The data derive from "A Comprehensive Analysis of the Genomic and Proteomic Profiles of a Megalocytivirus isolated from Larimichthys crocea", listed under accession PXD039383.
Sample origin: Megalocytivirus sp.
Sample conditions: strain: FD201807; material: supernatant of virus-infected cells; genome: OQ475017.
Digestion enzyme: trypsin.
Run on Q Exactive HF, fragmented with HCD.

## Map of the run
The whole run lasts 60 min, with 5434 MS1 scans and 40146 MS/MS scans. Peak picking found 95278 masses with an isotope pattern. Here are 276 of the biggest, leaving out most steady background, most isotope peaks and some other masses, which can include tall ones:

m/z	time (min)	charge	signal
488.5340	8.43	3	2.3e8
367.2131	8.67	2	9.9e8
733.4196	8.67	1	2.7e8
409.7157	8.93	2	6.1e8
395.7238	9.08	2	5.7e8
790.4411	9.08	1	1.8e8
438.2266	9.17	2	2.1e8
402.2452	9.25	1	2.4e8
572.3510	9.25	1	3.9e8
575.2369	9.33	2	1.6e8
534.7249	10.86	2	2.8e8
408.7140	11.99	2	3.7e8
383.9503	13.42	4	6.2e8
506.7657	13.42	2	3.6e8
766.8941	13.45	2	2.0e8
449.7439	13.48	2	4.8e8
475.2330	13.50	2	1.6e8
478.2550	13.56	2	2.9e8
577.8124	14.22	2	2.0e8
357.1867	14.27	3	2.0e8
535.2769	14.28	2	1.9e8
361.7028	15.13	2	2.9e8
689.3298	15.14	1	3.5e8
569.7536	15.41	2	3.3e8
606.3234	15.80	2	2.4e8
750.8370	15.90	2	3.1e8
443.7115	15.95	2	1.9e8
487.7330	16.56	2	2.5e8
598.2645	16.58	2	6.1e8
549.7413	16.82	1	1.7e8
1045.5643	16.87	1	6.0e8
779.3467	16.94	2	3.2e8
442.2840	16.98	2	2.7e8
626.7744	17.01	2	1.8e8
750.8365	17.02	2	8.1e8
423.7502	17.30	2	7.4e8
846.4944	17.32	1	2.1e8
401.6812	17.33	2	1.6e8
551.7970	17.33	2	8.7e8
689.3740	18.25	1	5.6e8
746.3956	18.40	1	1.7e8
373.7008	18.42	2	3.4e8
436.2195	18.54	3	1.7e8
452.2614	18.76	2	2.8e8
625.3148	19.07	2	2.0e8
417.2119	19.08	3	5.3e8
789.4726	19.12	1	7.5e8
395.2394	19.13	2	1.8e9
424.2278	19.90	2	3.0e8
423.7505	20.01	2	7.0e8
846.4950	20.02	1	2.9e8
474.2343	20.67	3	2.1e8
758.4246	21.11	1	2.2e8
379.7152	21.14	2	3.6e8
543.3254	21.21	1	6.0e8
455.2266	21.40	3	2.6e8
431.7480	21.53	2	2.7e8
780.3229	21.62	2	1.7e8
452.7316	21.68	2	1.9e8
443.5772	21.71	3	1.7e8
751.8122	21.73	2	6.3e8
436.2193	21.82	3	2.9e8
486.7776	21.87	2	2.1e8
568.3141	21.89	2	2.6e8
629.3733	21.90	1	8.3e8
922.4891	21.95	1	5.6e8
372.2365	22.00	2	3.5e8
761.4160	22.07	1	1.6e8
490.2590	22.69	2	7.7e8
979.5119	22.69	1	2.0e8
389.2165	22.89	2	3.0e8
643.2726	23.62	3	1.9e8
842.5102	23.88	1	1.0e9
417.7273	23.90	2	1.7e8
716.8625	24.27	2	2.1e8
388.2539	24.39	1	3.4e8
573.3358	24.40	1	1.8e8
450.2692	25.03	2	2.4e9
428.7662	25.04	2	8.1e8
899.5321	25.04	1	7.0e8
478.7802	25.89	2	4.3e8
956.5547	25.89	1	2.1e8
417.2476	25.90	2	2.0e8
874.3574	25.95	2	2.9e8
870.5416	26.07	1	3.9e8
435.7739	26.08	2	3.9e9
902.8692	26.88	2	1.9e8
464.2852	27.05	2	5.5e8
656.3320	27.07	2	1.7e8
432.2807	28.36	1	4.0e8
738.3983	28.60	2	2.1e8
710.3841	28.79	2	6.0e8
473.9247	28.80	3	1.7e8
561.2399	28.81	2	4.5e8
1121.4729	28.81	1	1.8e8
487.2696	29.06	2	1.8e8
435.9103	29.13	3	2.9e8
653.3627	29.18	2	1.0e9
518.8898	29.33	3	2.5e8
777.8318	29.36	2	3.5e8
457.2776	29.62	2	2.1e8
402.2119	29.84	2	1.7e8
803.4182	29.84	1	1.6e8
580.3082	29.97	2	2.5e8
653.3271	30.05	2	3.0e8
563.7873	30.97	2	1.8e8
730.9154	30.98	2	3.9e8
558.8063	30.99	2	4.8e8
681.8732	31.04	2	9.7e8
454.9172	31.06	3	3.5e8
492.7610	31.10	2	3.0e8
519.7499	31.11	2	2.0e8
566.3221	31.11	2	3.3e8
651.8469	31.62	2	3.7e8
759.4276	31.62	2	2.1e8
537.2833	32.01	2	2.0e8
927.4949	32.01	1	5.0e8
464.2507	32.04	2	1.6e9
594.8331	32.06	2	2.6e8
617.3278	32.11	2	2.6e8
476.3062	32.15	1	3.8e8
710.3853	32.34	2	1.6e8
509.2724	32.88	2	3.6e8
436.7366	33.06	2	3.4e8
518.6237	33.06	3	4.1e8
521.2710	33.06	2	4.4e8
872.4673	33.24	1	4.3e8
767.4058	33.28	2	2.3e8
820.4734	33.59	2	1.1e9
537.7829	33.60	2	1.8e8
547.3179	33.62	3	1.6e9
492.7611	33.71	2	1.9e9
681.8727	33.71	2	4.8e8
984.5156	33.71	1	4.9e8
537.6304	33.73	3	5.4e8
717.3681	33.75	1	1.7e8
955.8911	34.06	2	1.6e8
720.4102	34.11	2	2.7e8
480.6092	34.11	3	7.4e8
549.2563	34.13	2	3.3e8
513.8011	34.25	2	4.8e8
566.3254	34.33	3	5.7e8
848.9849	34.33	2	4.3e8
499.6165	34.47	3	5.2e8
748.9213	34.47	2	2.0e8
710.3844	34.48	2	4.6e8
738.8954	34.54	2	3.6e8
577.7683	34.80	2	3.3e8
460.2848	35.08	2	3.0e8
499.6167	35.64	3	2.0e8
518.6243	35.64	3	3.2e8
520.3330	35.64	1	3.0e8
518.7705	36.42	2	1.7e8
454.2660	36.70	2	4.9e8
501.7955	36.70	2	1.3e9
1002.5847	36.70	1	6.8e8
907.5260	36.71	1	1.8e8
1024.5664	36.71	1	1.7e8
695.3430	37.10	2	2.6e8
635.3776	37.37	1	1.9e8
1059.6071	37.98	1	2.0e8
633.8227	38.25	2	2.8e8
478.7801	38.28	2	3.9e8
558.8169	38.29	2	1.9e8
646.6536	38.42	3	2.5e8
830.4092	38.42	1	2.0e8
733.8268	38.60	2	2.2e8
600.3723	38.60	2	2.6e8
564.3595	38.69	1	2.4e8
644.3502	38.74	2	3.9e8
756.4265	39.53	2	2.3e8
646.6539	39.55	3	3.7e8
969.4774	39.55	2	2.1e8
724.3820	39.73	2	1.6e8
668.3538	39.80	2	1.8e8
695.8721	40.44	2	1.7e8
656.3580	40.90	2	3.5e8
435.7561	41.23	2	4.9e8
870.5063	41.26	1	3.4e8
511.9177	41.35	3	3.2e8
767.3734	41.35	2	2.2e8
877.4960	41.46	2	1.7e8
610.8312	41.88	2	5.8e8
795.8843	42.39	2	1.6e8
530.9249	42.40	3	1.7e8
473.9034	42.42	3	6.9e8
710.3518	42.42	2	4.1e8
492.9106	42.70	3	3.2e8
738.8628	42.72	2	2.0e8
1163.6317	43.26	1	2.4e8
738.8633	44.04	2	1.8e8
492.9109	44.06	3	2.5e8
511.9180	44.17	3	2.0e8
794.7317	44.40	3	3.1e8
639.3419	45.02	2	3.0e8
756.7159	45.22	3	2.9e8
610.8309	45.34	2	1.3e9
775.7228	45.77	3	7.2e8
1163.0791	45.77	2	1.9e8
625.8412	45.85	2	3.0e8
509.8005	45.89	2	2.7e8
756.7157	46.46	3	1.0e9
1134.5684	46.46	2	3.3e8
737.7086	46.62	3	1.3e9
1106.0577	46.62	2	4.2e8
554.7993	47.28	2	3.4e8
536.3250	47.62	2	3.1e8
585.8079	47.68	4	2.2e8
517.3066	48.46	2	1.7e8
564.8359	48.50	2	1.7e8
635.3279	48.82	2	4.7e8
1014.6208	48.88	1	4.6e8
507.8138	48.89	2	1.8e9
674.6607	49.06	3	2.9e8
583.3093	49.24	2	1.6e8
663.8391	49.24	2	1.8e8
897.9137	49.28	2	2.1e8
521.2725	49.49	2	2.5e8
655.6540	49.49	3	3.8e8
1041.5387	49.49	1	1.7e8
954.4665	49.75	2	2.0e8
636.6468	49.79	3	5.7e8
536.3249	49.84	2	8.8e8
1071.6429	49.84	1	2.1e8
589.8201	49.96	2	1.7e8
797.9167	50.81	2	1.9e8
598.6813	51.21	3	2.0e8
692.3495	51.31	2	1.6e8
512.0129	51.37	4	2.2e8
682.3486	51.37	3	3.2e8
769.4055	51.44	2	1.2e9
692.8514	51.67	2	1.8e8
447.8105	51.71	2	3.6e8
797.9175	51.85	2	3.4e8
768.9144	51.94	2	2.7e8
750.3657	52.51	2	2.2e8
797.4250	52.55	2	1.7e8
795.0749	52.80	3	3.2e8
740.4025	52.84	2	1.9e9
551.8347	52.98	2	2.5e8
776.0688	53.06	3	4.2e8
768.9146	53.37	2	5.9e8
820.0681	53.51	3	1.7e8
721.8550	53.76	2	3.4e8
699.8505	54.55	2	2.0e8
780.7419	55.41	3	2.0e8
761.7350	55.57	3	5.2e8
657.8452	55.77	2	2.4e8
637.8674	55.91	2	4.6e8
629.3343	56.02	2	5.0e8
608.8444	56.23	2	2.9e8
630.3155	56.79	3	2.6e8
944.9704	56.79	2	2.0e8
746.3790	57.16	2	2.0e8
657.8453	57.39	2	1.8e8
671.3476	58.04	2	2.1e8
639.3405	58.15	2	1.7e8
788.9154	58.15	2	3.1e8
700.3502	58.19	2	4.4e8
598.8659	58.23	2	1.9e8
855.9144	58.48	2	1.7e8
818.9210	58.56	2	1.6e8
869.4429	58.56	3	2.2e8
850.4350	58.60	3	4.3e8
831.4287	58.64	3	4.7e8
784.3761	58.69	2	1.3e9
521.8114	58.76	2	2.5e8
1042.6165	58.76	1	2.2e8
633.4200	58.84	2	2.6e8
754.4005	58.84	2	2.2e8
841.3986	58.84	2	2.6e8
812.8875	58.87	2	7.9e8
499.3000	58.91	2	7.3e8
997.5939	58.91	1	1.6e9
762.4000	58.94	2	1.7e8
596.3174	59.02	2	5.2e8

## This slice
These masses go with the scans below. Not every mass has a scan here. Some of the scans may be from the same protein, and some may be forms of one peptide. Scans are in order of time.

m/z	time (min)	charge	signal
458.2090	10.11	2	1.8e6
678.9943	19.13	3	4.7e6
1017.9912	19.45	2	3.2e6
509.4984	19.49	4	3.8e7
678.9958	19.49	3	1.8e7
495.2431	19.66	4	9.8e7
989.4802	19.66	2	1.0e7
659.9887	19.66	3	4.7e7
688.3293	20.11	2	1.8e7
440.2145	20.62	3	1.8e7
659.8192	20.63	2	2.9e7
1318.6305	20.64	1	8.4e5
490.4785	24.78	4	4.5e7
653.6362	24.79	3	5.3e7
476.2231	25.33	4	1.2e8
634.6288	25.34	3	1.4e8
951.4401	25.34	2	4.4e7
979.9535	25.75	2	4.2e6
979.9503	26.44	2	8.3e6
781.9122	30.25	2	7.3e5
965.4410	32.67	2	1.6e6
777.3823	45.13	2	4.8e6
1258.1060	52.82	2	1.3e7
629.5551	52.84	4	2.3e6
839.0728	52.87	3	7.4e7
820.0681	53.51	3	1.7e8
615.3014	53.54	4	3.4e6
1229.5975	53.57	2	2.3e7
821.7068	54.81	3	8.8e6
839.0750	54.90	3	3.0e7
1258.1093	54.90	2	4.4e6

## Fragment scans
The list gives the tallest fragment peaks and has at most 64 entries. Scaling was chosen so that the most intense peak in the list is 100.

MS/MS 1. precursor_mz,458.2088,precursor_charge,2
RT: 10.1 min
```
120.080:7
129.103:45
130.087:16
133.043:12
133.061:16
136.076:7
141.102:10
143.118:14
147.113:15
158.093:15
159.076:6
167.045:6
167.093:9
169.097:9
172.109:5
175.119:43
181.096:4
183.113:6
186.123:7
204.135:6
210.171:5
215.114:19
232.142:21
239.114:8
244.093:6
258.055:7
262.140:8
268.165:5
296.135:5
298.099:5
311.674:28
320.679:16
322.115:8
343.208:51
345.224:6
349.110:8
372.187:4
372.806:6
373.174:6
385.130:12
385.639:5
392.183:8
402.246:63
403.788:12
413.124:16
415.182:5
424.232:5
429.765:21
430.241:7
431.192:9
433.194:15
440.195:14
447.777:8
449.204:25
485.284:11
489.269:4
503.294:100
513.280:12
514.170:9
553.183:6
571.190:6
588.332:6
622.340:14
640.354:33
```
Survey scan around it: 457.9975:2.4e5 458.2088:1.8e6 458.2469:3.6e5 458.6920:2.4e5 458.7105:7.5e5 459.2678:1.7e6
Leading candidate: (fo)-SC(cam)HTGLGR (prob. 0.90)
Fragment assignments:
503.29: y5
402.25: y4
175.12: y1
640.35: y6
311.67: y6-H2O²⁺
449.20: prec-H2O²⁺
232.14: y2
215.11: y2-NH3
320.68: y6²⁺
413.12: b3
158.09: y1-NH3
622.34: y6-H2O
385.13: a3
133.04: imm(C(cam))
485.28: y5-H2O
514.17: b4
392.18: y7-NH3²⁺
239.11: int. HT
258.06: b2-H2O
571.19: b5
159.08: int. TG
345.22: y3
553.18: b5-H2O
296.14: int. HTG
298.10: int. C(cam)H

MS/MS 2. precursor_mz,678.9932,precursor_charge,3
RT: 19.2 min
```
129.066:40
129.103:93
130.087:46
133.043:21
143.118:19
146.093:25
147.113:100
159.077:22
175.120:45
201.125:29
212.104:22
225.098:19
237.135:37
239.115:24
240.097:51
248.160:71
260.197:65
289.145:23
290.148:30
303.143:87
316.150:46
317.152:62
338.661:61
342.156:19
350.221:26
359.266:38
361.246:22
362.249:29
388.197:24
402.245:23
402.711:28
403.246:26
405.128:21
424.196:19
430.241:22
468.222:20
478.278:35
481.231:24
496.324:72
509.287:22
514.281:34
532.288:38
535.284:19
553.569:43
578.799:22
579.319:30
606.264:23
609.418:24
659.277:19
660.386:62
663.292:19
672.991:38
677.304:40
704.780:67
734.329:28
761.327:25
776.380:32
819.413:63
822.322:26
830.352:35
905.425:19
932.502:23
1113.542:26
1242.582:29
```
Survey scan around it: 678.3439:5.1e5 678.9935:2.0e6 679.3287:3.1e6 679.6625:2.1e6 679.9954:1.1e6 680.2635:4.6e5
Leading candidate: QQTQHAVEGDC(cam)D(cam)IHVLK (prob. 0.20) or QQTQHAVEGD(cam)C(cam)DIHVLK (prob. 0.20)
Same sequence; the site is what is uncertain.
Fragment assignments for the leading candidate:
147.11: y1
129.10: y1-H2O
303.14: b5-H2O²⁺
496.32: y4
704.78: b12-H2O²⁺
260.20: y2
338.66: b6-H2O²⁺
240.10: b2-NH3
130.09: y1-NH3
677.30: b6-NH3
359.27: y3
672.99: prec-H2O³⁺
237.14: int. HV
830.35: b14-NH3²⁺
776.38: b7-NH3
1242.58: y10
350.22: int. IHV
1113.54: y9
761.33: b13-H2O²⁺
481.23: b9-H2O²⁺
239.12: b2-H2O
388.20: b7-H2O²⁺
606.26: b5-NH3
133.04: imm(C(cam))
468.22: b4-H2O

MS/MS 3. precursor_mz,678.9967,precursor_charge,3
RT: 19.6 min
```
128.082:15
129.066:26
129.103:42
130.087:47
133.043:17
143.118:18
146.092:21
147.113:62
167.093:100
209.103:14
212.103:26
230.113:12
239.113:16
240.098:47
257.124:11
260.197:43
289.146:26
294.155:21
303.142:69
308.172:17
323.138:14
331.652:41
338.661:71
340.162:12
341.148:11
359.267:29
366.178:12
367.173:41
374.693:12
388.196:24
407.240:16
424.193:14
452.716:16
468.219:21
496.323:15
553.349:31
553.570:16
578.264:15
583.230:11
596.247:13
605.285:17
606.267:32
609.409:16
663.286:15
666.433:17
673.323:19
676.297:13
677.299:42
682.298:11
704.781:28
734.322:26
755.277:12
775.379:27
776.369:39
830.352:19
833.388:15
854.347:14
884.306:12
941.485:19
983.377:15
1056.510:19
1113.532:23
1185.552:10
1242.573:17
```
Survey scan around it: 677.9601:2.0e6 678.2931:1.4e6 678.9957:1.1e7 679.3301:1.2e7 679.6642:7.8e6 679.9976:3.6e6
Leading candidate: QQTQHAVEGDC(cam)D(cam)IHVLK (prob. 0.45) or QQTQHAVEGDC(cam)DIH(cam)VLK (prob. 0.25)
Same sequence; the site is what is uncertain.
Fragment assignments for the leading candidate:
338.66: b6-H2O²⁺
303.14: b5-H2O²⁺
147.11: y1
130.09: y1-NH3
240.10: b2-NH3
260.20: y2
129.10: y1-H2O
677.30: b6-NH3
367.17: int. TQH
776.37: b7-NH3
606.27: b5-NH3
359.27: y3
704.78: b12-H2O²⁺
775.38: y13²⁺
212.10: int. QT-H2O
388.20: b7-H2O²⁺
1113.53: y9
468.22: b4-H2O
1056.51: y8
941.49: y7
673.32: prec-NH3³⁺
830.35: b14-NH3²⁺
1242.57: y10
133.04: imm(C(cam))
605.29: b5-H2O
308.17: int. HAV
239.11: b2-H2O
609.41: y5
452.72: b8-H2O²⁺
496.32: y4
209.10: int. HA
340.16: b3-H2O
230.11: int. QT
257.12: b2
341.15: b3-NH3
583.23: int. C(cam)D(cam)IH

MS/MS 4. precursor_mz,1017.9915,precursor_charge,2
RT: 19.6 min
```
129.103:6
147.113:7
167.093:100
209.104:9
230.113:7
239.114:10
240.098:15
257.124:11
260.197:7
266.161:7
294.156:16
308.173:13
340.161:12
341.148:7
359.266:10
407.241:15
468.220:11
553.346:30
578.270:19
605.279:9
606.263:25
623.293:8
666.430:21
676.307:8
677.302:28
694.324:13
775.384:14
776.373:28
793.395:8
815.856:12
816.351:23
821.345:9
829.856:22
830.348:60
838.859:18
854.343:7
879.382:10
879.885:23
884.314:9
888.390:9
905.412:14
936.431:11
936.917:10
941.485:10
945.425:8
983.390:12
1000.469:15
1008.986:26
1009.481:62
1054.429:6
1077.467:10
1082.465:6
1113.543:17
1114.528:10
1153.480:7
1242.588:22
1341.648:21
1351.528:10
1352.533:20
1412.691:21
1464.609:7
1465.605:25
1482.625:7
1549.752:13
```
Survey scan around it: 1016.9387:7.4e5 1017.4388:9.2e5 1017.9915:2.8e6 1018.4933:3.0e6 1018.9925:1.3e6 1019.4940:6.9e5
Leading candidate: QQTQHAVEGDC(cam)DIH(cam)VLK (prob. 0.90)
Fragment assignments:
1009.48: prec-NH3²⁺
830.35: b14-NH3²⁺
553.35: y4
776.37: b7-NH3
677.30: b6-NH3
1008.99: prec-H2O²⁺
1465.61: b13-NH3
606.26: b5-NH3
879.89: b15-NH3²⁺
1242.59: y10
829.86: b14-H2O²⁺
666.43: y5
1341.65: y11
1412.69: y12
1352.53: b12-NH3
838.86: b14²⁺
1113.54: y9
294.16: int. H(cam)V
407.24: int. IH(cam)V
240.10: b2-NH3
905.41: b8-NH3
775.38: y13²⁺
694.32: b6
308.17: int. IH(cam)
1549.75: y13
340.16: b3-H2O
257.12: b2
936.43: b16-NH3²⁺
468.22: b4-H2O
879.38: b15-H2O²⁺
1077.47: b10-NH3
359.27: y3
941.49: y7
1351.53: b12-H2O
239.11: b2-H2O
605.28: b5-H2O
888.39: b15²⁺
209.10: int. HA
793.40: b7
676.31: b6-H2O
623.29: b5
266.16: int. H(cam)V-CO
341.15: b3-NH3
1482.63: b13
230.11: int. QT
1464.61: b13-H2O
147.11: y1
260.20: y2
129.10: y1-H2O

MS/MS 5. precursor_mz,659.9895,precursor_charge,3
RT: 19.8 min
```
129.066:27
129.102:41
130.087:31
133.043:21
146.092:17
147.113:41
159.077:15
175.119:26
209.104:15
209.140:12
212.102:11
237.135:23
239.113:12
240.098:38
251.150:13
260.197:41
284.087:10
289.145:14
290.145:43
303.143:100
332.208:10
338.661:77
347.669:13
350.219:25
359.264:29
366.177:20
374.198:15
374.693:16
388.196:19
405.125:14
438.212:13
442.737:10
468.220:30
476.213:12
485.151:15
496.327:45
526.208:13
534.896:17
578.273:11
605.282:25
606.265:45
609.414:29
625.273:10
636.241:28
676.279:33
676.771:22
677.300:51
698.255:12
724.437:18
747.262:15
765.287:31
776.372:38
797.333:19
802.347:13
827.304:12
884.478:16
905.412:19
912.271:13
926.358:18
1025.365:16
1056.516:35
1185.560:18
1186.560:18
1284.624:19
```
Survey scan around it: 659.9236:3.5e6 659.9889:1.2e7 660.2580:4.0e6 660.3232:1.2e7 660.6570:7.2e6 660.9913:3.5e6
Compared with scan 4, this peptide measures about 57.02 Da lighter. Shared peaks include scan 4's y1, y2 and y3. Moved by the same mass: scan 4's y4 to 496.33, y5 to 609.41, y7 to 884.48, y9 to 1056.52, y10 to 1185.56.
Leading candidate: QQTQHAVEGDC(cam)DIHVLK (prob. 0.99)
Fragment assignments:
303.14: b5-H2O²⁺
338.66: b6-H2O²⁺
677.30: b6-NH3
496.33: y4
606.27: b5-NH3
260.20: y2
147.11: y1
129.10: y1-H2O
240.10: b2-NH3
776.37: b7-NH3
1056.52: y9
676.28: b12-H2O²⁺
130.09: y1-NH3
468.22: b4-H2O
359.26: y3
609.41: y5
350.22: int. IHV
605.28: b5-H2O
237.14: int. HV
676.77: b12-NH3²⁺
133.04: imm(C(cam))
366.18: int. DIH
905.41: b8-NH3
388.20: b7-H2O²⁺
1284.62: y11
724.44: y6
1186.56: y10+i
1185.56: y10
884.48: y7
209.10: int. HA
438.21: int. TQHA
251.15: int. IH
347.67: b6²⁺
526.21: int. C(cam)DIH
209.14: int. HV-CO
239.11: b2-H2O
442.74: y7²⁺

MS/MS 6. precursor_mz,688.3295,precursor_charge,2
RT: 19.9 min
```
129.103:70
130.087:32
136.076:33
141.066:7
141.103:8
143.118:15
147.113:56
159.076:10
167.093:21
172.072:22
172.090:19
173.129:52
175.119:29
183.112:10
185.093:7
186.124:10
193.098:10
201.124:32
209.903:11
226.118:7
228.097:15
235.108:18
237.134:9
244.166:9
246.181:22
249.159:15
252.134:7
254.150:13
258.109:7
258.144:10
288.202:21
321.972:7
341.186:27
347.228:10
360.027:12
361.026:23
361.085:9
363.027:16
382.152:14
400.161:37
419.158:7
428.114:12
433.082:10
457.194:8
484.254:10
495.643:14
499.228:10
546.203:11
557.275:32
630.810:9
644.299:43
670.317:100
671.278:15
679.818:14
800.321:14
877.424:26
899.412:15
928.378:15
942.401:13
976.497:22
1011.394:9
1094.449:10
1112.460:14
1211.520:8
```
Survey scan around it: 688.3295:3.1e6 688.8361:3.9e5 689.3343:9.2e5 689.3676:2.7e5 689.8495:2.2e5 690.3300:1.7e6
Leading candidate: DFHVD(cam)EQTTVK (prob. 0.70)
Fragment assignments:
129.10: y1-H2O
147.11: y1
400.16: b3
130.09: y1-NH3
557.28: y9²⁺
877.42: y7
976.50: y8
246.18: y2
235.11: a2
671.28: b5
928.38: b7
800.32: b6
382.15: b3-H2O
679.82: prec-NH3²⁺
1112.46: b9-H2O
499.23: b4
347.23: y3
630.81: y10²⁺

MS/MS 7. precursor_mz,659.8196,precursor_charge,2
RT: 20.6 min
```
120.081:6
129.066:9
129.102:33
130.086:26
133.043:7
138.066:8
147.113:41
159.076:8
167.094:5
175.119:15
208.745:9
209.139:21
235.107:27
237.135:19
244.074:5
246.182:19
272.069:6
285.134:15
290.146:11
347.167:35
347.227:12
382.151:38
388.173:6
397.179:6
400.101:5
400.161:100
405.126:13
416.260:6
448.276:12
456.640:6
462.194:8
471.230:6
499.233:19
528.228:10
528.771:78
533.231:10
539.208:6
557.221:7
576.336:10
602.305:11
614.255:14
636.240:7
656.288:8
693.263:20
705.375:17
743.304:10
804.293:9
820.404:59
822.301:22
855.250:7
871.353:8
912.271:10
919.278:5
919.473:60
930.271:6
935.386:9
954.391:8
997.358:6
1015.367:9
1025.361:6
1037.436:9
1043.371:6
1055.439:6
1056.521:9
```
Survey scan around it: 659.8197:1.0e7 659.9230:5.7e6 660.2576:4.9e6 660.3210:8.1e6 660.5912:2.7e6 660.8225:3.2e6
Leading candidate: DFHVDEQTTVK (prob. 0.99)
Fragment assignments:
400.16: b3
528.77: y9²⁺
919.47: y8
820.40: y7
147.11: y1
382.15: b3-H2O
129.10: y1-H2O
235.11: a2
130.09: y1-NH3
209.14: int. HV-CO
237.14: int. HV
246.18: y2
499.23: b4
705.38: y6
285.13: int. FH
614.26: b5
448.28: y4
347.23: y3
602.31: y10²⁺
528.23: b9-H2O²⁺
743.30: b6
576.34: y5
1056.52: y9
954.39: b8-H2O
871.35: b7
120.08: imm(F)
1055.44: b9-H2O

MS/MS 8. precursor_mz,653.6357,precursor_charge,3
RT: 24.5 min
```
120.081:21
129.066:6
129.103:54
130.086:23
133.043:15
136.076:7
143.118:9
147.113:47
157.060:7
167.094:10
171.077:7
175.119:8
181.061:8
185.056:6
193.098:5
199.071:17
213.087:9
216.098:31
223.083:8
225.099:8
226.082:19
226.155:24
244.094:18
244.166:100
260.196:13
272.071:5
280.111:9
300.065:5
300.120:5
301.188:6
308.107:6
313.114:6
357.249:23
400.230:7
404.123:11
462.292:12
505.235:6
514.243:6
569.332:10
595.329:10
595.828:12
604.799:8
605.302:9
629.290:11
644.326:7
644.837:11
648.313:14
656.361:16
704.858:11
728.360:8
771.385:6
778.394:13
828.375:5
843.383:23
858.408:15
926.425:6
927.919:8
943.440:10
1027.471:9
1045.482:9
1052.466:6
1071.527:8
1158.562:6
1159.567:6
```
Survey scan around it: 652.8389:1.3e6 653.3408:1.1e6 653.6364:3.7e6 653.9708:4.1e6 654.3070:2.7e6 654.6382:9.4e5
Leading candidate: NEC(cam)FLSHKD(cam)DSPDLPK (prob. 0.80) or NEC(cam)FLSHKDD(cam)SPDLPK (prob. 0.05)
Same sequence; the site is what is uncertain.
Fragment assignments for the leading candidate:
244.17: y2
129.10: y1-H2O
147.11: y1
216.10: a2
226.16: y2-H2O
130.09: y1-NH3
357.25: y3
120.08: imm(F)
226.08: b2-H2O
244.09: b2
656.36: y6
133.04: imm(C(cam))
858.41: y14²⁺
648.31: y11²⁺
778.39: y13²⁺
704.86: y12²⁺
404.12: b3
569.33: y5
943.44: y8
280.11: int. C(cam)F-CO
213.09: int. PD
605.30: y10²⁺+i
225.10: int. SH
1071.53: y9
604.80: y10²⁺
308.11: int. C(cam)F
771.39: y7
300.12: int. DSP

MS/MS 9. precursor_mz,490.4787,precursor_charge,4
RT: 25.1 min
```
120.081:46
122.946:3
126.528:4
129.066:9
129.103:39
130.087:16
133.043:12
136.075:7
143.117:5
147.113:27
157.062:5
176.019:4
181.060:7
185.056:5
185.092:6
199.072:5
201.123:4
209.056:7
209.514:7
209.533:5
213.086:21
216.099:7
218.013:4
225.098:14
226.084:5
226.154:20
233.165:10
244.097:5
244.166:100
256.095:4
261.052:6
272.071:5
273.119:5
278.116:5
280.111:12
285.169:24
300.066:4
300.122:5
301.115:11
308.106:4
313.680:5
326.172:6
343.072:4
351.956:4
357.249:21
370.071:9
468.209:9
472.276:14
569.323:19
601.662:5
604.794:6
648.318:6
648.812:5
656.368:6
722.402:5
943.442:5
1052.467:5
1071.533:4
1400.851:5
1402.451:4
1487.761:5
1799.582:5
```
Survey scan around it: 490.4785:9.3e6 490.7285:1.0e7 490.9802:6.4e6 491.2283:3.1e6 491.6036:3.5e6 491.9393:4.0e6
Leading candidate: NEC(cam)FLSHKD(cam)DSPDLPK (prob. 0.35) or NEC(cam)FLSHKDD(cam)SPDLPK (prob. 0.35)
Same sequence; the site is what is uncertain.
Fragment assignments for the leading candidate:
244.17: y2
120.08: imm(F)
129.10: y1-H2O
147.11: y1
285.17: y5²⁺
213.09: int. PD
357.25: y3
226.15: y2-H2O
569.32: y5
130.09: y1-NH3
225.10: int. SH
472.28: y4
280.11: int. C(cam)F-CO
133.04: imm(C(cam))
216.10: a2
648.32: y11²⁺
185.09: int. SP
326.17: int. PDL
656.37: y6
604.79: y10²⁺
943.44: y8
226.08: b2-H2O
244.10: b2
300.12: int. DSP
1071.53: y9
308.11: int. C(cam)F
201.12: int. LS

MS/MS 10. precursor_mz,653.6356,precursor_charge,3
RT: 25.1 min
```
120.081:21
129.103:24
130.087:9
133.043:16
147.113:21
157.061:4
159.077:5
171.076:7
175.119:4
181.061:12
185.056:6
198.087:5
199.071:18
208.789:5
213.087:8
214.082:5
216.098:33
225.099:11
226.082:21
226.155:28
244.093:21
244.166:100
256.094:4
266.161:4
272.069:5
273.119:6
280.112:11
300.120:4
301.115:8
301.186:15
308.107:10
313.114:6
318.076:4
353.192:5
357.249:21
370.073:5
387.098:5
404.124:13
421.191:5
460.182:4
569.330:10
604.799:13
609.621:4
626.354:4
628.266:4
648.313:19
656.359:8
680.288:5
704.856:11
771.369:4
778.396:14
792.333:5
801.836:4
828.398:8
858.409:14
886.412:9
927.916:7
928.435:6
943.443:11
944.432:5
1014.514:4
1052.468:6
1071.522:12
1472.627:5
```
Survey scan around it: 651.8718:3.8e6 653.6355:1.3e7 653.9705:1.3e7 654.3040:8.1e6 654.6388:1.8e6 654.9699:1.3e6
Leading candidate: NEC(cam)FLSHKDD(cam)SPDLPK (prob. 0.45) or NEC(cam)FLSH(cam)KDDSPDLPK (prob. 0.35) or NEC(cam)FLSHKD(cam)DSPDLPK (prob. 0.05)
Same sequence; the site is what is uncertain.
Fragment assignments for the leading candidate:
244.17: y2
216.10: a2
226.16: y2-H2O
129.10: y1-H2O
120.08: imm(F)
357.25: y3
244.09: b2
147.11: y1
226.08: b2-H2O
648.31: y11²⁺
133.04: imm(C(cam))
858.41: y14²⁺
778.40: y13²⁺
604.80: y10²⁺
404.12: b3
1071.52: y9
943.44: y8
704.86: y12²⁺
225.10: int. SH
280.11: int. C(cam)F-CO
308.11: int. C(cam)F
569.33: y5
130.09: y1-NH3
828.40: y7
213.09: int. PD
656.36: y6
387.10: b3-NH3
421.19: int. C(cam)FL
353.19: int. SHK
801.84: b13²⁺
266.16: int. HK
300.12: int. SPD

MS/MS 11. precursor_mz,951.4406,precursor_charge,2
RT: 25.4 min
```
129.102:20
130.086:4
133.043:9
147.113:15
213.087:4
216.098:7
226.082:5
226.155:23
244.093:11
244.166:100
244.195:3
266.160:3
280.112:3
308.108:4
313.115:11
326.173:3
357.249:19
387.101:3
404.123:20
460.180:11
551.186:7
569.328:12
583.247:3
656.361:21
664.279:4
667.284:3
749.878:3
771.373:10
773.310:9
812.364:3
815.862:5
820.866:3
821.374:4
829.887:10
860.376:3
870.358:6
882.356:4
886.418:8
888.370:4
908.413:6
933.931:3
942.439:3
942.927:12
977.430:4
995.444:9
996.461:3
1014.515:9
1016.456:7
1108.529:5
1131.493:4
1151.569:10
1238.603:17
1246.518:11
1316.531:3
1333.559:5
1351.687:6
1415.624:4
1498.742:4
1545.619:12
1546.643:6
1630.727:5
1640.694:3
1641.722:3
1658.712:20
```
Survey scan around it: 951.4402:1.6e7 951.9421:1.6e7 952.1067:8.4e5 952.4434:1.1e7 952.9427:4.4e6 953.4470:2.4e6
Leading candidate: NEC(cam)FLSHKDDSPDLPK (prob. 0.99)
Fragment assignments:
244.17: y2
226.16: y2-H2O
656.36: y6
129.10: y1-H2O
404.12: b3
1658.71: b14
357.25: y3
1238.60: y11
147.11: y1
1545.62: b13
569.33: y5
942.93: prec-NH3²⁺
244.09: b2
1246.52: b10
829.89: y14²⁺
1151.57: y10
771.37: y7
1014.52: y9
773.31: b13²⁺
133.04: imm(C(cam))
886.42: y8
1016.46: b8
551.19: b4
216.10: a2
1351.69: y12
870.36: b7-H2O
226.08: b2-H2O
1630.73: a14
1333.56: b11
213.09: int. PD
888.37: b7
664.28: b5
130.09: y1-NH3
821.37: y14-NH3²⁺
308.11: int. C(cam)F
1131.49: b9
1498.74: y13
280.11: int. C(cam)F-CO
942.44: prec-H2O²⁺
266.16: int. HK
749.88: y13²⁺
1640.69: b14-H2O
860.38: a7
1316.53: b11-NH3
387.10: b3-NH3
326.17: int. PDL
667.28: b11²⁺
820.87: b14-H2O²⁺

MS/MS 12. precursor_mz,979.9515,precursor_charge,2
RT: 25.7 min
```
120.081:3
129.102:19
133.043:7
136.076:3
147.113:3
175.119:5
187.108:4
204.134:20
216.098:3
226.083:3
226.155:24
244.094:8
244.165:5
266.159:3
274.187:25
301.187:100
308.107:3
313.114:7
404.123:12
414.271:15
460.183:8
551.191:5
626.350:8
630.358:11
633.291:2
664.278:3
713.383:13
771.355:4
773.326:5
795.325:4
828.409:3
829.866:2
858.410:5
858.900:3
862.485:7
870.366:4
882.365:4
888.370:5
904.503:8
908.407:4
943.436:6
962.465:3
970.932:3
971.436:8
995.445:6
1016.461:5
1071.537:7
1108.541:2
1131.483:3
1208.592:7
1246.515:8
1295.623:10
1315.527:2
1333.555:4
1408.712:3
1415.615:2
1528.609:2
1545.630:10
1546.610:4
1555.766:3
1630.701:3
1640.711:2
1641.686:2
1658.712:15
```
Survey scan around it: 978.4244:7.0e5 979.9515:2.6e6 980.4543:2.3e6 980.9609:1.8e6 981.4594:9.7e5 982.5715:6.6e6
Leading candidate: not identified

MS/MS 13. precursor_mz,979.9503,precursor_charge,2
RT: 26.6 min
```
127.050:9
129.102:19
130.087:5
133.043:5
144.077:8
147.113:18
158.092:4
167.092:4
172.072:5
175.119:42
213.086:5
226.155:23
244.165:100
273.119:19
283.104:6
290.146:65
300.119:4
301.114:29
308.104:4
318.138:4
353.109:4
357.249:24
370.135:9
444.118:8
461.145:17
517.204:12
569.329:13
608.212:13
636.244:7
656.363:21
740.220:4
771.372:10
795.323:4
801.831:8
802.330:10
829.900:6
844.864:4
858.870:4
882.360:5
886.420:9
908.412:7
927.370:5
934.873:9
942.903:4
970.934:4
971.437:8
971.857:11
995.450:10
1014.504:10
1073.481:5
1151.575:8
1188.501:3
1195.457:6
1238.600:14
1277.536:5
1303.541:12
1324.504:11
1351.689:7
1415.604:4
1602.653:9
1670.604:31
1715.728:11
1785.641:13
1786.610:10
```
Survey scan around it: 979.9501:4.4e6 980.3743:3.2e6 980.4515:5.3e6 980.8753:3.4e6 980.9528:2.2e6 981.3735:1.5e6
Relative to scan 11, this peptide measures about 57.02 Da heavier. Recurring here: scan 11's y5, y6, y8, y9, y10, y11, y12 and y14²⁺. Moved by the same mass: scan 11's b2 to 301.11, b3 to 461.15, b4 to 608.21, b8 to 1073.48, b9 to 1188.50.
Leading candidate: (cam)-NEC(cam)FLSHKDDSPDLPK (prob. 0.75) or NE(cam)C(cam)FLSHKDDSPDLPK (prob. 0.10)
Same sequence; the site is what is uncertain.
Fragment assignments for the leading candidate:
244.17: y2
301.11: b2
357.25: y3
226.16: y2-H2O
656.36: y6
129.10: y1-H2O
273.12: a2
147.11: y1
461.15: b3
1238.60: y11
569.33: y5
608.21: b4
1303.54: b10
1715.73: b14
802.33: b13²⁺+i
1014.50: y9
1602.65: b13
886.42: y8
801.83: b13²⁺
444.12: b3-NH3
144.08: a1
1151.58: y10
971.44: prec-NH3²⁺
1351.69: y12
283.10: b2-H2O
829.90: y14²⁺
213.09: int. PD
130.09: y1-NH3
172.07: b1
927.37: b7-H2O
1073.48: b8
133.04: imm(C(cam))
970.93: prec-H2O²⁺
300.12: int. DSP
308.10: int. C(cam)F
1188.50: b9

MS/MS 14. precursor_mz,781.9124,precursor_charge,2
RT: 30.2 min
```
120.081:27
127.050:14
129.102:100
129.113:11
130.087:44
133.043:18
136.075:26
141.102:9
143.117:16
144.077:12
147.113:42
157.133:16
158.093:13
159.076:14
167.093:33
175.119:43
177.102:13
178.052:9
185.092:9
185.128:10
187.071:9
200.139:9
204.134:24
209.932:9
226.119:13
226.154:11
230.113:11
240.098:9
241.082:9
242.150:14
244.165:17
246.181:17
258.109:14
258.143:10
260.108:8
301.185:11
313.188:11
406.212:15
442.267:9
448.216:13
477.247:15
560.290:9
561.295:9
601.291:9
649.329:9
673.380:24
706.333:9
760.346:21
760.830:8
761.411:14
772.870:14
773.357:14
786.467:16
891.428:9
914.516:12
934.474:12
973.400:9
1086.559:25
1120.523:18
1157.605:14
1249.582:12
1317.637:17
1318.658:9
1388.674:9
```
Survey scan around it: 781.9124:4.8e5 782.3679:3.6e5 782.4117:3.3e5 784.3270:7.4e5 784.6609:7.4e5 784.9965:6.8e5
Leading candidate: (cam)-RAQFILQGDAC(cam)VK (prob. 0.40)
Fragment assignments:
129.10: y1-H2O
130.09: y1-NH3
147.11: y1
120.08: imm(F)
1086.56: b9
673.38: b5
133.04: imm(C(cam))
246.18: y2
1317.64: b11
786.47: b6
406.21: y3
477.25: y4
1157.61: b10
914.52: b7
129.11: imm(R)
560.29: b4

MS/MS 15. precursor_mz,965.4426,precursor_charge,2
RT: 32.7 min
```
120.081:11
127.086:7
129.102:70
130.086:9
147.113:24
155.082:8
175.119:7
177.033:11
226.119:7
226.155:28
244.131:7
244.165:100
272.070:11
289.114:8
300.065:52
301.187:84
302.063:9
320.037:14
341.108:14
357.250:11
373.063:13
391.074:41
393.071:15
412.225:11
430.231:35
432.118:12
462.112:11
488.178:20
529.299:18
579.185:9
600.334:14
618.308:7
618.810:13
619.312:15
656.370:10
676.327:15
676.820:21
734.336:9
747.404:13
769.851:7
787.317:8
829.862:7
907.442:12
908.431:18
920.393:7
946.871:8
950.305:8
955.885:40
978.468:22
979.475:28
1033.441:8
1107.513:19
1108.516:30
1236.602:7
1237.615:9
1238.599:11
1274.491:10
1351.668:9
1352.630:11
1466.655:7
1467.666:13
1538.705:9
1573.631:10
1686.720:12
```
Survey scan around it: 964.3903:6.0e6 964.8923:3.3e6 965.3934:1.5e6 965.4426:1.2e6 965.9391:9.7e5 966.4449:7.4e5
Leading candidate: (fo)-NEC(cam)FLSHKDDSPDLPK (prob. 0.35)
Fragment assignments:
244.17: y2
129.10: y1-H2O
226.16: y2-H2O
147.11: y1
432.12: b3
1686.72: b14
357.25: y3
120.08: imm(F)
1238.60: y11
1573.63: b13
656.37: y6
1274.49: b10
579.19: b4
1351.67: y12
130.09: y1-NH3
787.32: b13²⁺

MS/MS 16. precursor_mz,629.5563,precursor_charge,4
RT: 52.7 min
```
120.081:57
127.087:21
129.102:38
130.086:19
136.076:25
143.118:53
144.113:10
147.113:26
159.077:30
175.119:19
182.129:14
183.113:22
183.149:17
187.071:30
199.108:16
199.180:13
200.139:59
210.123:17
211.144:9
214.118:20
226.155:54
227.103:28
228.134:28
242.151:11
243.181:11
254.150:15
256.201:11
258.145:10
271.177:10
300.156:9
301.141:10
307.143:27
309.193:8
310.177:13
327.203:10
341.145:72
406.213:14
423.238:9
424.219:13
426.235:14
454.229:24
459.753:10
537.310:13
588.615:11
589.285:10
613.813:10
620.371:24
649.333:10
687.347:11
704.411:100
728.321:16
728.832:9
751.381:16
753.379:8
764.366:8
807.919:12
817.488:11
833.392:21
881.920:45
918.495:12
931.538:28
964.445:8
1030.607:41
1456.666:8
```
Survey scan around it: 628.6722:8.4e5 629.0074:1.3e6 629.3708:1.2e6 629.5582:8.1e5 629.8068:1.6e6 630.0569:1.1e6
Leading candidate: DAIPENLPPLTAD(cam)FAEDKDVC(cam)K (prob. 0.65)
Fragment assignments:
341.15: int. PEN
120.08: imm(F)
881.92: y15²⁺
129.10: y1-H2O
159.08: a2
187.07: b2
307.14: y2
147.11: y1
454.23: int. IPEN
833.39: y14²⁺
130.09: y1-NH3
728.32: y12²⁺
406.21: y3
649.33: y5
300.16: b3
964.45: y8
753.38: b7
764.37: y6

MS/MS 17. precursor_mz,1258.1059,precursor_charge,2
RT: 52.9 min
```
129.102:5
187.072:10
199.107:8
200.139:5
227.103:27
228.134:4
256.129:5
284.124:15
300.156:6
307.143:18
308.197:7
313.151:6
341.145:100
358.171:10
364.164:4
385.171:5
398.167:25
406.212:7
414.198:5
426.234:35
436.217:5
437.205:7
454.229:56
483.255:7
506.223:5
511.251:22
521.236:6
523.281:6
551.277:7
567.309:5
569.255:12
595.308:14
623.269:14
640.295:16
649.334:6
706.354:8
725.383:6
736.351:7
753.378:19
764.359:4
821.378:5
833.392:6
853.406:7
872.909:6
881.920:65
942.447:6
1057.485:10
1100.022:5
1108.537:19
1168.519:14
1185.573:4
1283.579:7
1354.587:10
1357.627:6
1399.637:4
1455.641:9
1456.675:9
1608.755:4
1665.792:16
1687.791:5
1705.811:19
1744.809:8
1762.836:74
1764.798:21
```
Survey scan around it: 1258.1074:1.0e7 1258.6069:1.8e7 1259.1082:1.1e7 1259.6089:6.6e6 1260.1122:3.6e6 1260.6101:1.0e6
Leading candidate: DAIPENLPPLTADFAE(cam)DKDVC(cam)K (prob. 0.35) or DAIPENLPPLTADFAED(cam)KDVC(cam)K (prob. 0.30) or DAIPENLPPLTADFAEDK(cam)DVC(cam)K (prob. 0.05)
Same sequence; the site is what is uncertain.
Fragment assignments for the leading candidate:
341.15: int. PEN
1762.84: y15
881.92: y15²⁺
454.23: int. IPEN
227.10: int. PE
753.38: b7
1108.54: y19²⁺
307.14: y2
640.30: b6
1665.79: y14
1168.52: y9
595.31: int. PPLTAD
623.27: b6-NH3
1354.59: y11
187.07: b2
1455.64: y12
199.11: int. PE-CO
1744.81: y15-H2O
406.21: y3
736.35: b7-NH3
308.20: int. LPP
833.39: y14²⁺
649.33: y5
725.38: a7
872.91: y15-H2O²⁺
521.24: y4
300.16: b3
1100.02: y19-NH3²⁺
200.14: int. NL-CO
129.10: y1-H2O
228.13: int. NL
764.36: y6

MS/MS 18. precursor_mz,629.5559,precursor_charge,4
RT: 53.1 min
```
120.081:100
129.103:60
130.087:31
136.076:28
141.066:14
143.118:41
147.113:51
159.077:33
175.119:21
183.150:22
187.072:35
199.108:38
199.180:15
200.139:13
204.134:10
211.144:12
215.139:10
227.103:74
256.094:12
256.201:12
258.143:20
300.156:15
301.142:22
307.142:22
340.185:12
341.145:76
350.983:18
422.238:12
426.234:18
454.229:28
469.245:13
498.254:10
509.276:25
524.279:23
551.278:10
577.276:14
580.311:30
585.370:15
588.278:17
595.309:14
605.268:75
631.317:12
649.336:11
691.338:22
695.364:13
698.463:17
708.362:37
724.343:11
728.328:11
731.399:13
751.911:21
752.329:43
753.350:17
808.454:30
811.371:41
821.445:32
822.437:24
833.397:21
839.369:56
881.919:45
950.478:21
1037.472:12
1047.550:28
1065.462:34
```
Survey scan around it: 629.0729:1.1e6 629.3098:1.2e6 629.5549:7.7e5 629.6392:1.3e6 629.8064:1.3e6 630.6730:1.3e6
Leading candidate: DAIPENLPPLTADFAED(cam)KDVC(cam)K (prob. 0.15) or DAIPENLPPLTAD(cam)FAEDKDVC(cam)K (prob. 0.15) or DAIPENLPPLTADFAE(cam)DKDVC(cam)K (prob. 0.10)
Same sequence; the site is what is uncertain.
Fragment assignments for the leading candidate:
120.08: imm(F)
341.15: int. PEN
129.10: y1-H2O
147.11: y1
881.92: y15²⁺
187.07: b2
159.08: a2
130.09: y1-NH3
454.23: int. IPEN
307.14: y2
833.40: y14²⁺
588.28: y15³⁺
300.16: b3
595.31: int. PPLTAD
340.19: int. IPE
631.32: y5-H2O
422.24: int. NLPP
728.33: y12²⁺
649.34: y5
498.25: int. PLTAD

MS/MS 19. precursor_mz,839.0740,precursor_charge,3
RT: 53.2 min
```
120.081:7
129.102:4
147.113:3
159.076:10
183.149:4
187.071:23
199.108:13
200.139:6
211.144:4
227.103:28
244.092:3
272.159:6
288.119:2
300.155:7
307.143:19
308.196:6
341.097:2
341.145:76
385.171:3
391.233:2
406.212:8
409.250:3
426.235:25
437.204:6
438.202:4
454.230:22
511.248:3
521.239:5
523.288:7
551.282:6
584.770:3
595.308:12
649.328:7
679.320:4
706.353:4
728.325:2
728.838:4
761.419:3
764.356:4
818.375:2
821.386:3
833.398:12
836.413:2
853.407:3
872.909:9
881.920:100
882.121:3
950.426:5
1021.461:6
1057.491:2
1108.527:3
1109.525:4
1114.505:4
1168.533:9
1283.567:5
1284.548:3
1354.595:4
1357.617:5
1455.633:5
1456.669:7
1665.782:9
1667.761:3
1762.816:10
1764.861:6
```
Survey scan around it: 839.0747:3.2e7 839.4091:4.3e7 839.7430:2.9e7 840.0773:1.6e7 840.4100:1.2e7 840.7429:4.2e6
Leading candidate: DAIPENLPPLTADFAED(cam)KDVC(cam)K (prob. 0.40) or DAIPENLPPLTADFAE(cam)DKDVC(cam)K (prob. 0.20) or DAIPENLPPLTADFAEDK(cam)DVC(cam)K (prob. 0.10)
Same sequence; the site is what is uncertain.
Fragment assignments for the leading candidate:
881.92: y15²⁺
341.15: int. PEN
227.10: int. PE
187.07: b2
454.23: int. IPEN
307.14: y2
199.11: int. PE-CO
595.31: int. PPLTAD
833.40: y14²⁺
1762.82: y15
159.08: a2
1168.53: y9
872.91: y15-H2O²⁺
1665.78: y14
406.21: y3
120.08: imm(F)
300.16: b3
649.33: y5
308.20: int. LPP
1021.46: y8
551.28: int. PENLP
272.16: a3
521.24: y4
950.43: y7
1455.63: y12
1283.57: y10
1354.60: y11
129.10: y1-H2O
183.15: int. IP-CO
211.14: int. IP
147.11: y1
821.39: y6
584.77: y9²⁺
1108.53: y19²⁺
244.09: int. EN
288.12: int. TAD
728.33: y12²⁺

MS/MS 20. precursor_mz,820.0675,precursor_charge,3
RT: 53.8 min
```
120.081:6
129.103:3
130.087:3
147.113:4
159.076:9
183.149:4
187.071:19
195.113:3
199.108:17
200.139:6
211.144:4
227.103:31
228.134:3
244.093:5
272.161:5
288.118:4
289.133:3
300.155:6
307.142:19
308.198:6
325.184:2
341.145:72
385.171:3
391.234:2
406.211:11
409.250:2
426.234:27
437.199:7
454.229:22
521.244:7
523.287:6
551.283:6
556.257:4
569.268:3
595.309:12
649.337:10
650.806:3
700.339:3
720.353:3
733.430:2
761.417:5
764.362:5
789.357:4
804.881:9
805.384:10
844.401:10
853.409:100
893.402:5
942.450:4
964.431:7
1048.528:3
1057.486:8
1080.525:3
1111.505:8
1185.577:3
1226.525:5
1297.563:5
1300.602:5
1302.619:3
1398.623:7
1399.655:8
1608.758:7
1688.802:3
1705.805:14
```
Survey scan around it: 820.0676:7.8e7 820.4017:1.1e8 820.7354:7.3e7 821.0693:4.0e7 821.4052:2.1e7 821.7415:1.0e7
Leading candidate: DAIPENLPPLTADFAEDKDVC(cam)K (prob. 0.99)
Fragment assignments:
853.41: y15²⁺
341.15: int. PEN
227.10: int. PE
454.23: int. IPEN
307.14: y2
187.07: b2
199.11: int. PE-CO
1705.81: y15
595.31: int. PPLTAD
406.21: y3
805.38: y14²⁺+i
844.40: y15-H2O²⁺
649.34: y5
804.88: y14²⁺
159.08: a2
1111.51: y9
1608.76: y14
1398.62: y12
964.43: y8
521.24: y4
308.20: int. LPP
551.28: int. PENLP
200.14: int. NL-CO
120.08: imm(F)
300.16: b3
764.36: y6
893.40: y7
1226.53: y10
244.09: int. EN
1297.56: y11
272.16: a3
183.15: int. IP-CO
211.14: int. IP
288.12: int. TAD
147.11: y1
556.26: y9²⁺
130.09: y1-NH3
195.11: int. PP
1688.80: y15-NH3
228.13: int. NL
289.13: y2-H2O
720.35: y19³⁺
129.10: y1-H2O

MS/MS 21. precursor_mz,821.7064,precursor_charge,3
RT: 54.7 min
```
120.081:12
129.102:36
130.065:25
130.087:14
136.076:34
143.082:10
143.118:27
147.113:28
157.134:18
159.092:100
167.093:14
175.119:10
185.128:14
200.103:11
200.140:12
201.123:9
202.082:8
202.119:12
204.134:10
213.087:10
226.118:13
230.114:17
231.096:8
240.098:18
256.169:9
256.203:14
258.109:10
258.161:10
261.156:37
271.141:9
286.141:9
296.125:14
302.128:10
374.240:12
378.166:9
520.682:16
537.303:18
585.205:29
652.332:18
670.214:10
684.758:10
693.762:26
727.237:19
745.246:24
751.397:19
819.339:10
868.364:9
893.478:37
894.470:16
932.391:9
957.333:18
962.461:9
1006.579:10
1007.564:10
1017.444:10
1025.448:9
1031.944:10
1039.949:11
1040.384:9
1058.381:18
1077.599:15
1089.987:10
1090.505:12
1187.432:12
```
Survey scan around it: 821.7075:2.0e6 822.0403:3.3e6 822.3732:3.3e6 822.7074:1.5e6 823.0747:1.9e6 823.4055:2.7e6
Leading candidate: (cam)-EPAC(cam)DDPDTEQAALAAVDYINK (prob. 0.35) or E(cam)PAC(cam)DDPDTEQAALAAVDYINK (prob. 0.10) or EPAC(cam)DD(cam)PDTEQAALAAVDYINK (prob. 0.10) or EPAC(cam)D(cam)DPDTEQAALAAVDYINK (prob. 0.10)
Same sequence; the site is what is uncertain.
Fragment assignments for the leading candidate:
893.48: y8
261.16: y2
129.10: y1-H2O
136.08: imm(Y)
147.11: y1
745.25: b6
727.24: b6-H2O
751.40: y6
1058.38: b9
537.30: y4
652.33: y5
957.33: b8
1077.60: y10
130.09: y1-NH3
374.24: y3
1187.43: b10
1090.51: y20²⁺
286.14: int. AVD
271.14: int. QAA
378.17: int. VDY

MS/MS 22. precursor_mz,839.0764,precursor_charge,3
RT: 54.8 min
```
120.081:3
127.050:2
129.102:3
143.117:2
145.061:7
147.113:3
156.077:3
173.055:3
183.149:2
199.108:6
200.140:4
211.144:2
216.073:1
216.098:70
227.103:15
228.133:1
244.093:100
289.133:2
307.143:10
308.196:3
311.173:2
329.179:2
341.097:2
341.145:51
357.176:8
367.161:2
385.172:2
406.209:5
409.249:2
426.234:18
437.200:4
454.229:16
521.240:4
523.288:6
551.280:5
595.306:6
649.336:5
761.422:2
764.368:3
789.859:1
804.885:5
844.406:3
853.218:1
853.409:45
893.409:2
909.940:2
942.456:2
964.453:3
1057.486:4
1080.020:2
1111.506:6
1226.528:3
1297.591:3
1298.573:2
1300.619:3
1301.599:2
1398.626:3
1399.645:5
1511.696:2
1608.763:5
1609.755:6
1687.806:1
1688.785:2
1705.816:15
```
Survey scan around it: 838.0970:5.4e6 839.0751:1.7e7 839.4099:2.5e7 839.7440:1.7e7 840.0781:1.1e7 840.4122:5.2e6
Relative to scan 20, this peptide measures about 57.03 Da heavier. Recurring here: scan 20's y9, y10, y11, y12, y14, y14²⁺, y15 and y15²⁺. Shifted by that mass: scan 20's b2 to 244.09, b3 to 357.18.
Leading candidate: (cam)-DAIPENLPPLTADFAEDKDVC(cam)K (prob. 0.75) or D(cam)AIPENLPPLTADFAEDKDVC(cam)K (prob. 0.10)
Same sequence; the site is what is uncertain.
Fragment assignments for the leading candidate:
244.09: b2
216.10: a2
341.15: int. PEN
853.41: y15²⁺
426.23: a4
454.23: b4
227.10: int. PE
1705.82: y15
307.14: y2
357.18: b3
145.06: a1
199.11: int. PE-CO
595.31: int. PPLTAD
1111.51: y9
1609.76: y14+i
649.34: y5
1608.76: y14
804.89: y14²⁺
551.28: int. PENLP
406.21: y3
200.14: int. NL-CO
521.24: y4
1297.59: y11
1398.63: y12
764.37: y6
844.41: y15-H2O²⁺
147.11: y1
964.45: y8
1226.53: y10
129.10: y1-H2O
120.08: imm(F)
308.20: int. LPP
173.06: b1
1080.02: y19²⁺
893.41: y7
183.15: int. IP-CO
909.94: y16²⁺
329.18: a3
211.14: int. IP
1511.70: y13
1688.79: y15-NH3
289.13: y2-H2O
1687.81: y15-H2O
228.13: int. NL

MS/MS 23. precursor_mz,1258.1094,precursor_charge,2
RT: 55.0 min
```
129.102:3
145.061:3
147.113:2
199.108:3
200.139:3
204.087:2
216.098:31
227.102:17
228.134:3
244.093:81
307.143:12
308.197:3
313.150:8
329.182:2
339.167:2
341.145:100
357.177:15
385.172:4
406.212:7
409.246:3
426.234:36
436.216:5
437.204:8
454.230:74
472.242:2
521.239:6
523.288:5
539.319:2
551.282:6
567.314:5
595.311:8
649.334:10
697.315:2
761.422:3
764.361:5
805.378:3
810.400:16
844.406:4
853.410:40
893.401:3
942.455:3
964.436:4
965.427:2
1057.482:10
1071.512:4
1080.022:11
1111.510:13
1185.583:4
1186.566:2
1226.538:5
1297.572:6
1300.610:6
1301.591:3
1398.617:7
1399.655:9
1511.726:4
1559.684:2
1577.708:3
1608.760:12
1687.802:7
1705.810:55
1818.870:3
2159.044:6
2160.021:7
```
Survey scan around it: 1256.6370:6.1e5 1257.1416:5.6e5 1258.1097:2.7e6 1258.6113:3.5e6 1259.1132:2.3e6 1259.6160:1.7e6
Leading candidate: D(cam)AIPENLPPLTADFAEDKDVC(cam)K (prob. 0.35) or (cam)-DAIPENLPPLTADFAEDKDVC(cam)K (prob. 0.35)
Same sequence; the site is what is uncertain.
Fragment assignments for the leading candidate:
341.15: int. PEN
244.09: b2
454.23: b4
1705.81: y15
853.41: y15²⁺
426.23: a4
216.10: a2
227.10: int. PE
810.40: b7
357.18: b3
1111.51: y9
307.14: y2
1608.76: y14
1080.02: y19²⁺
649.33: y5
595.31: int. PPLTAD
1398.62: y12
1687.80: y15-H2O
406.21: y3
1297.57: y11
2159.04: y19
521.24: y4
551.28: int. PENLP
1226.54: y10
764.36: y6
436.22: b4-H2O
844.41: y15-H2O²⁺
1071.51: y19-NH3²⁺
964.44: y8
893.40: y7
199.11: int. PE-CO
200.14: int. NL-CO
308.20: int. LPP
145.06: a1
129.10: y1-H2O
409.25: int. PPLT
228.13: int. NL
147.11: y1
697.32: b6
329.18: a3
339.17: b3-H2O

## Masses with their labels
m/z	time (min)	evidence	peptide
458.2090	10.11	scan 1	(fo)-SC(cam)HTGLGR
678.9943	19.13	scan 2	QQTQHAVEGDC(cam)D(cam)IHVLK (only a guess)
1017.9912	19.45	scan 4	QQTQHAVEGDC(cam)DIH(cam)VLK
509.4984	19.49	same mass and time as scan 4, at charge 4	QQTQHAVEGDC(cam)DIH(cam)VLK
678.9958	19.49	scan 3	QQTQHAVEGDC(cam)D(cam)IHVLK (only a guess)
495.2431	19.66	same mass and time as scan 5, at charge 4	QQTQHAVEGDC(cam)DIHVLK
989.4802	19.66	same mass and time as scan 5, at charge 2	QQTQHAVEGDC(cam)DIHVLK
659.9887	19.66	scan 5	QQTQHAVEGDC(cam)DIHVLK
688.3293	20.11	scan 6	DFHVD(cam)EQTTVK (uncertain)
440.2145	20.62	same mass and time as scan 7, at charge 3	DFHVDEQTTVK
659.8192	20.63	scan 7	DFHVDEQTTVK
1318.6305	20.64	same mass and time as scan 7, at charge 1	DFHVDEQTTVK
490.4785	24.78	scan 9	NEC(cam)FLSHKD(cam)DSPDLPK (only a guess)
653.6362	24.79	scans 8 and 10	NEC(cam)FLSHKD(cam)DSPDLPK (site uncertain)
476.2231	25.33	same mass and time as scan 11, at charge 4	NEC(cam)FLSHKDDSPDLPK
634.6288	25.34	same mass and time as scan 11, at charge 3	NEC(cam)FLSHKDDSPDLPK
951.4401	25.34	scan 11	NEC(cam)FLSHKDDSPDLPK
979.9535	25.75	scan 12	unknown
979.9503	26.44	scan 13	(cam)-NEC(cam)FLSHKDDSPDLPK (site uncertain)
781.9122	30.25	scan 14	(cam)-RAQFILQGDAC(cam)VK (only a guess)
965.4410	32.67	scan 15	(fo)-NEC(cam)FLSHKDDSPDLPK (only a guess)
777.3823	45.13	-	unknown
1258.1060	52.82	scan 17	DAIPENLPPLTADFAE(cam)DKDVC(cam)K (only a guess)
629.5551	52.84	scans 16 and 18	DAIPENLPPLTAD(cam)FAEDKDVC(cam)K (uncertain)
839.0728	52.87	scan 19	DAIPENLPPLTADFAED(cam)KDVC(cam)K (only a guess)
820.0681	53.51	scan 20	DAIPENLPPLTADFAEDKDVC(cam)K
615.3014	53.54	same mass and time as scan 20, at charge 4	DAIPENLPPLTADFAEDKDVC(cam)K
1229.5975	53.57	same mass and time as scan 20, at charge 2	DAIPENLPPLTADFAEDKDVC(cam)K
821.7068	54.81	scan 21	(cam)-EPAC(cam)DDPDTEQAALAAVDYINK (only a guess)
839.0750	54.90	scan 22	(cam)-DAIPENLPPLTADFAEDKDVC(cam)K (site uncertain)
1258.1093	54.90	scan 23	D(cam)AIPENLPPLTADFAEDKDVC(cam)K (only a guess)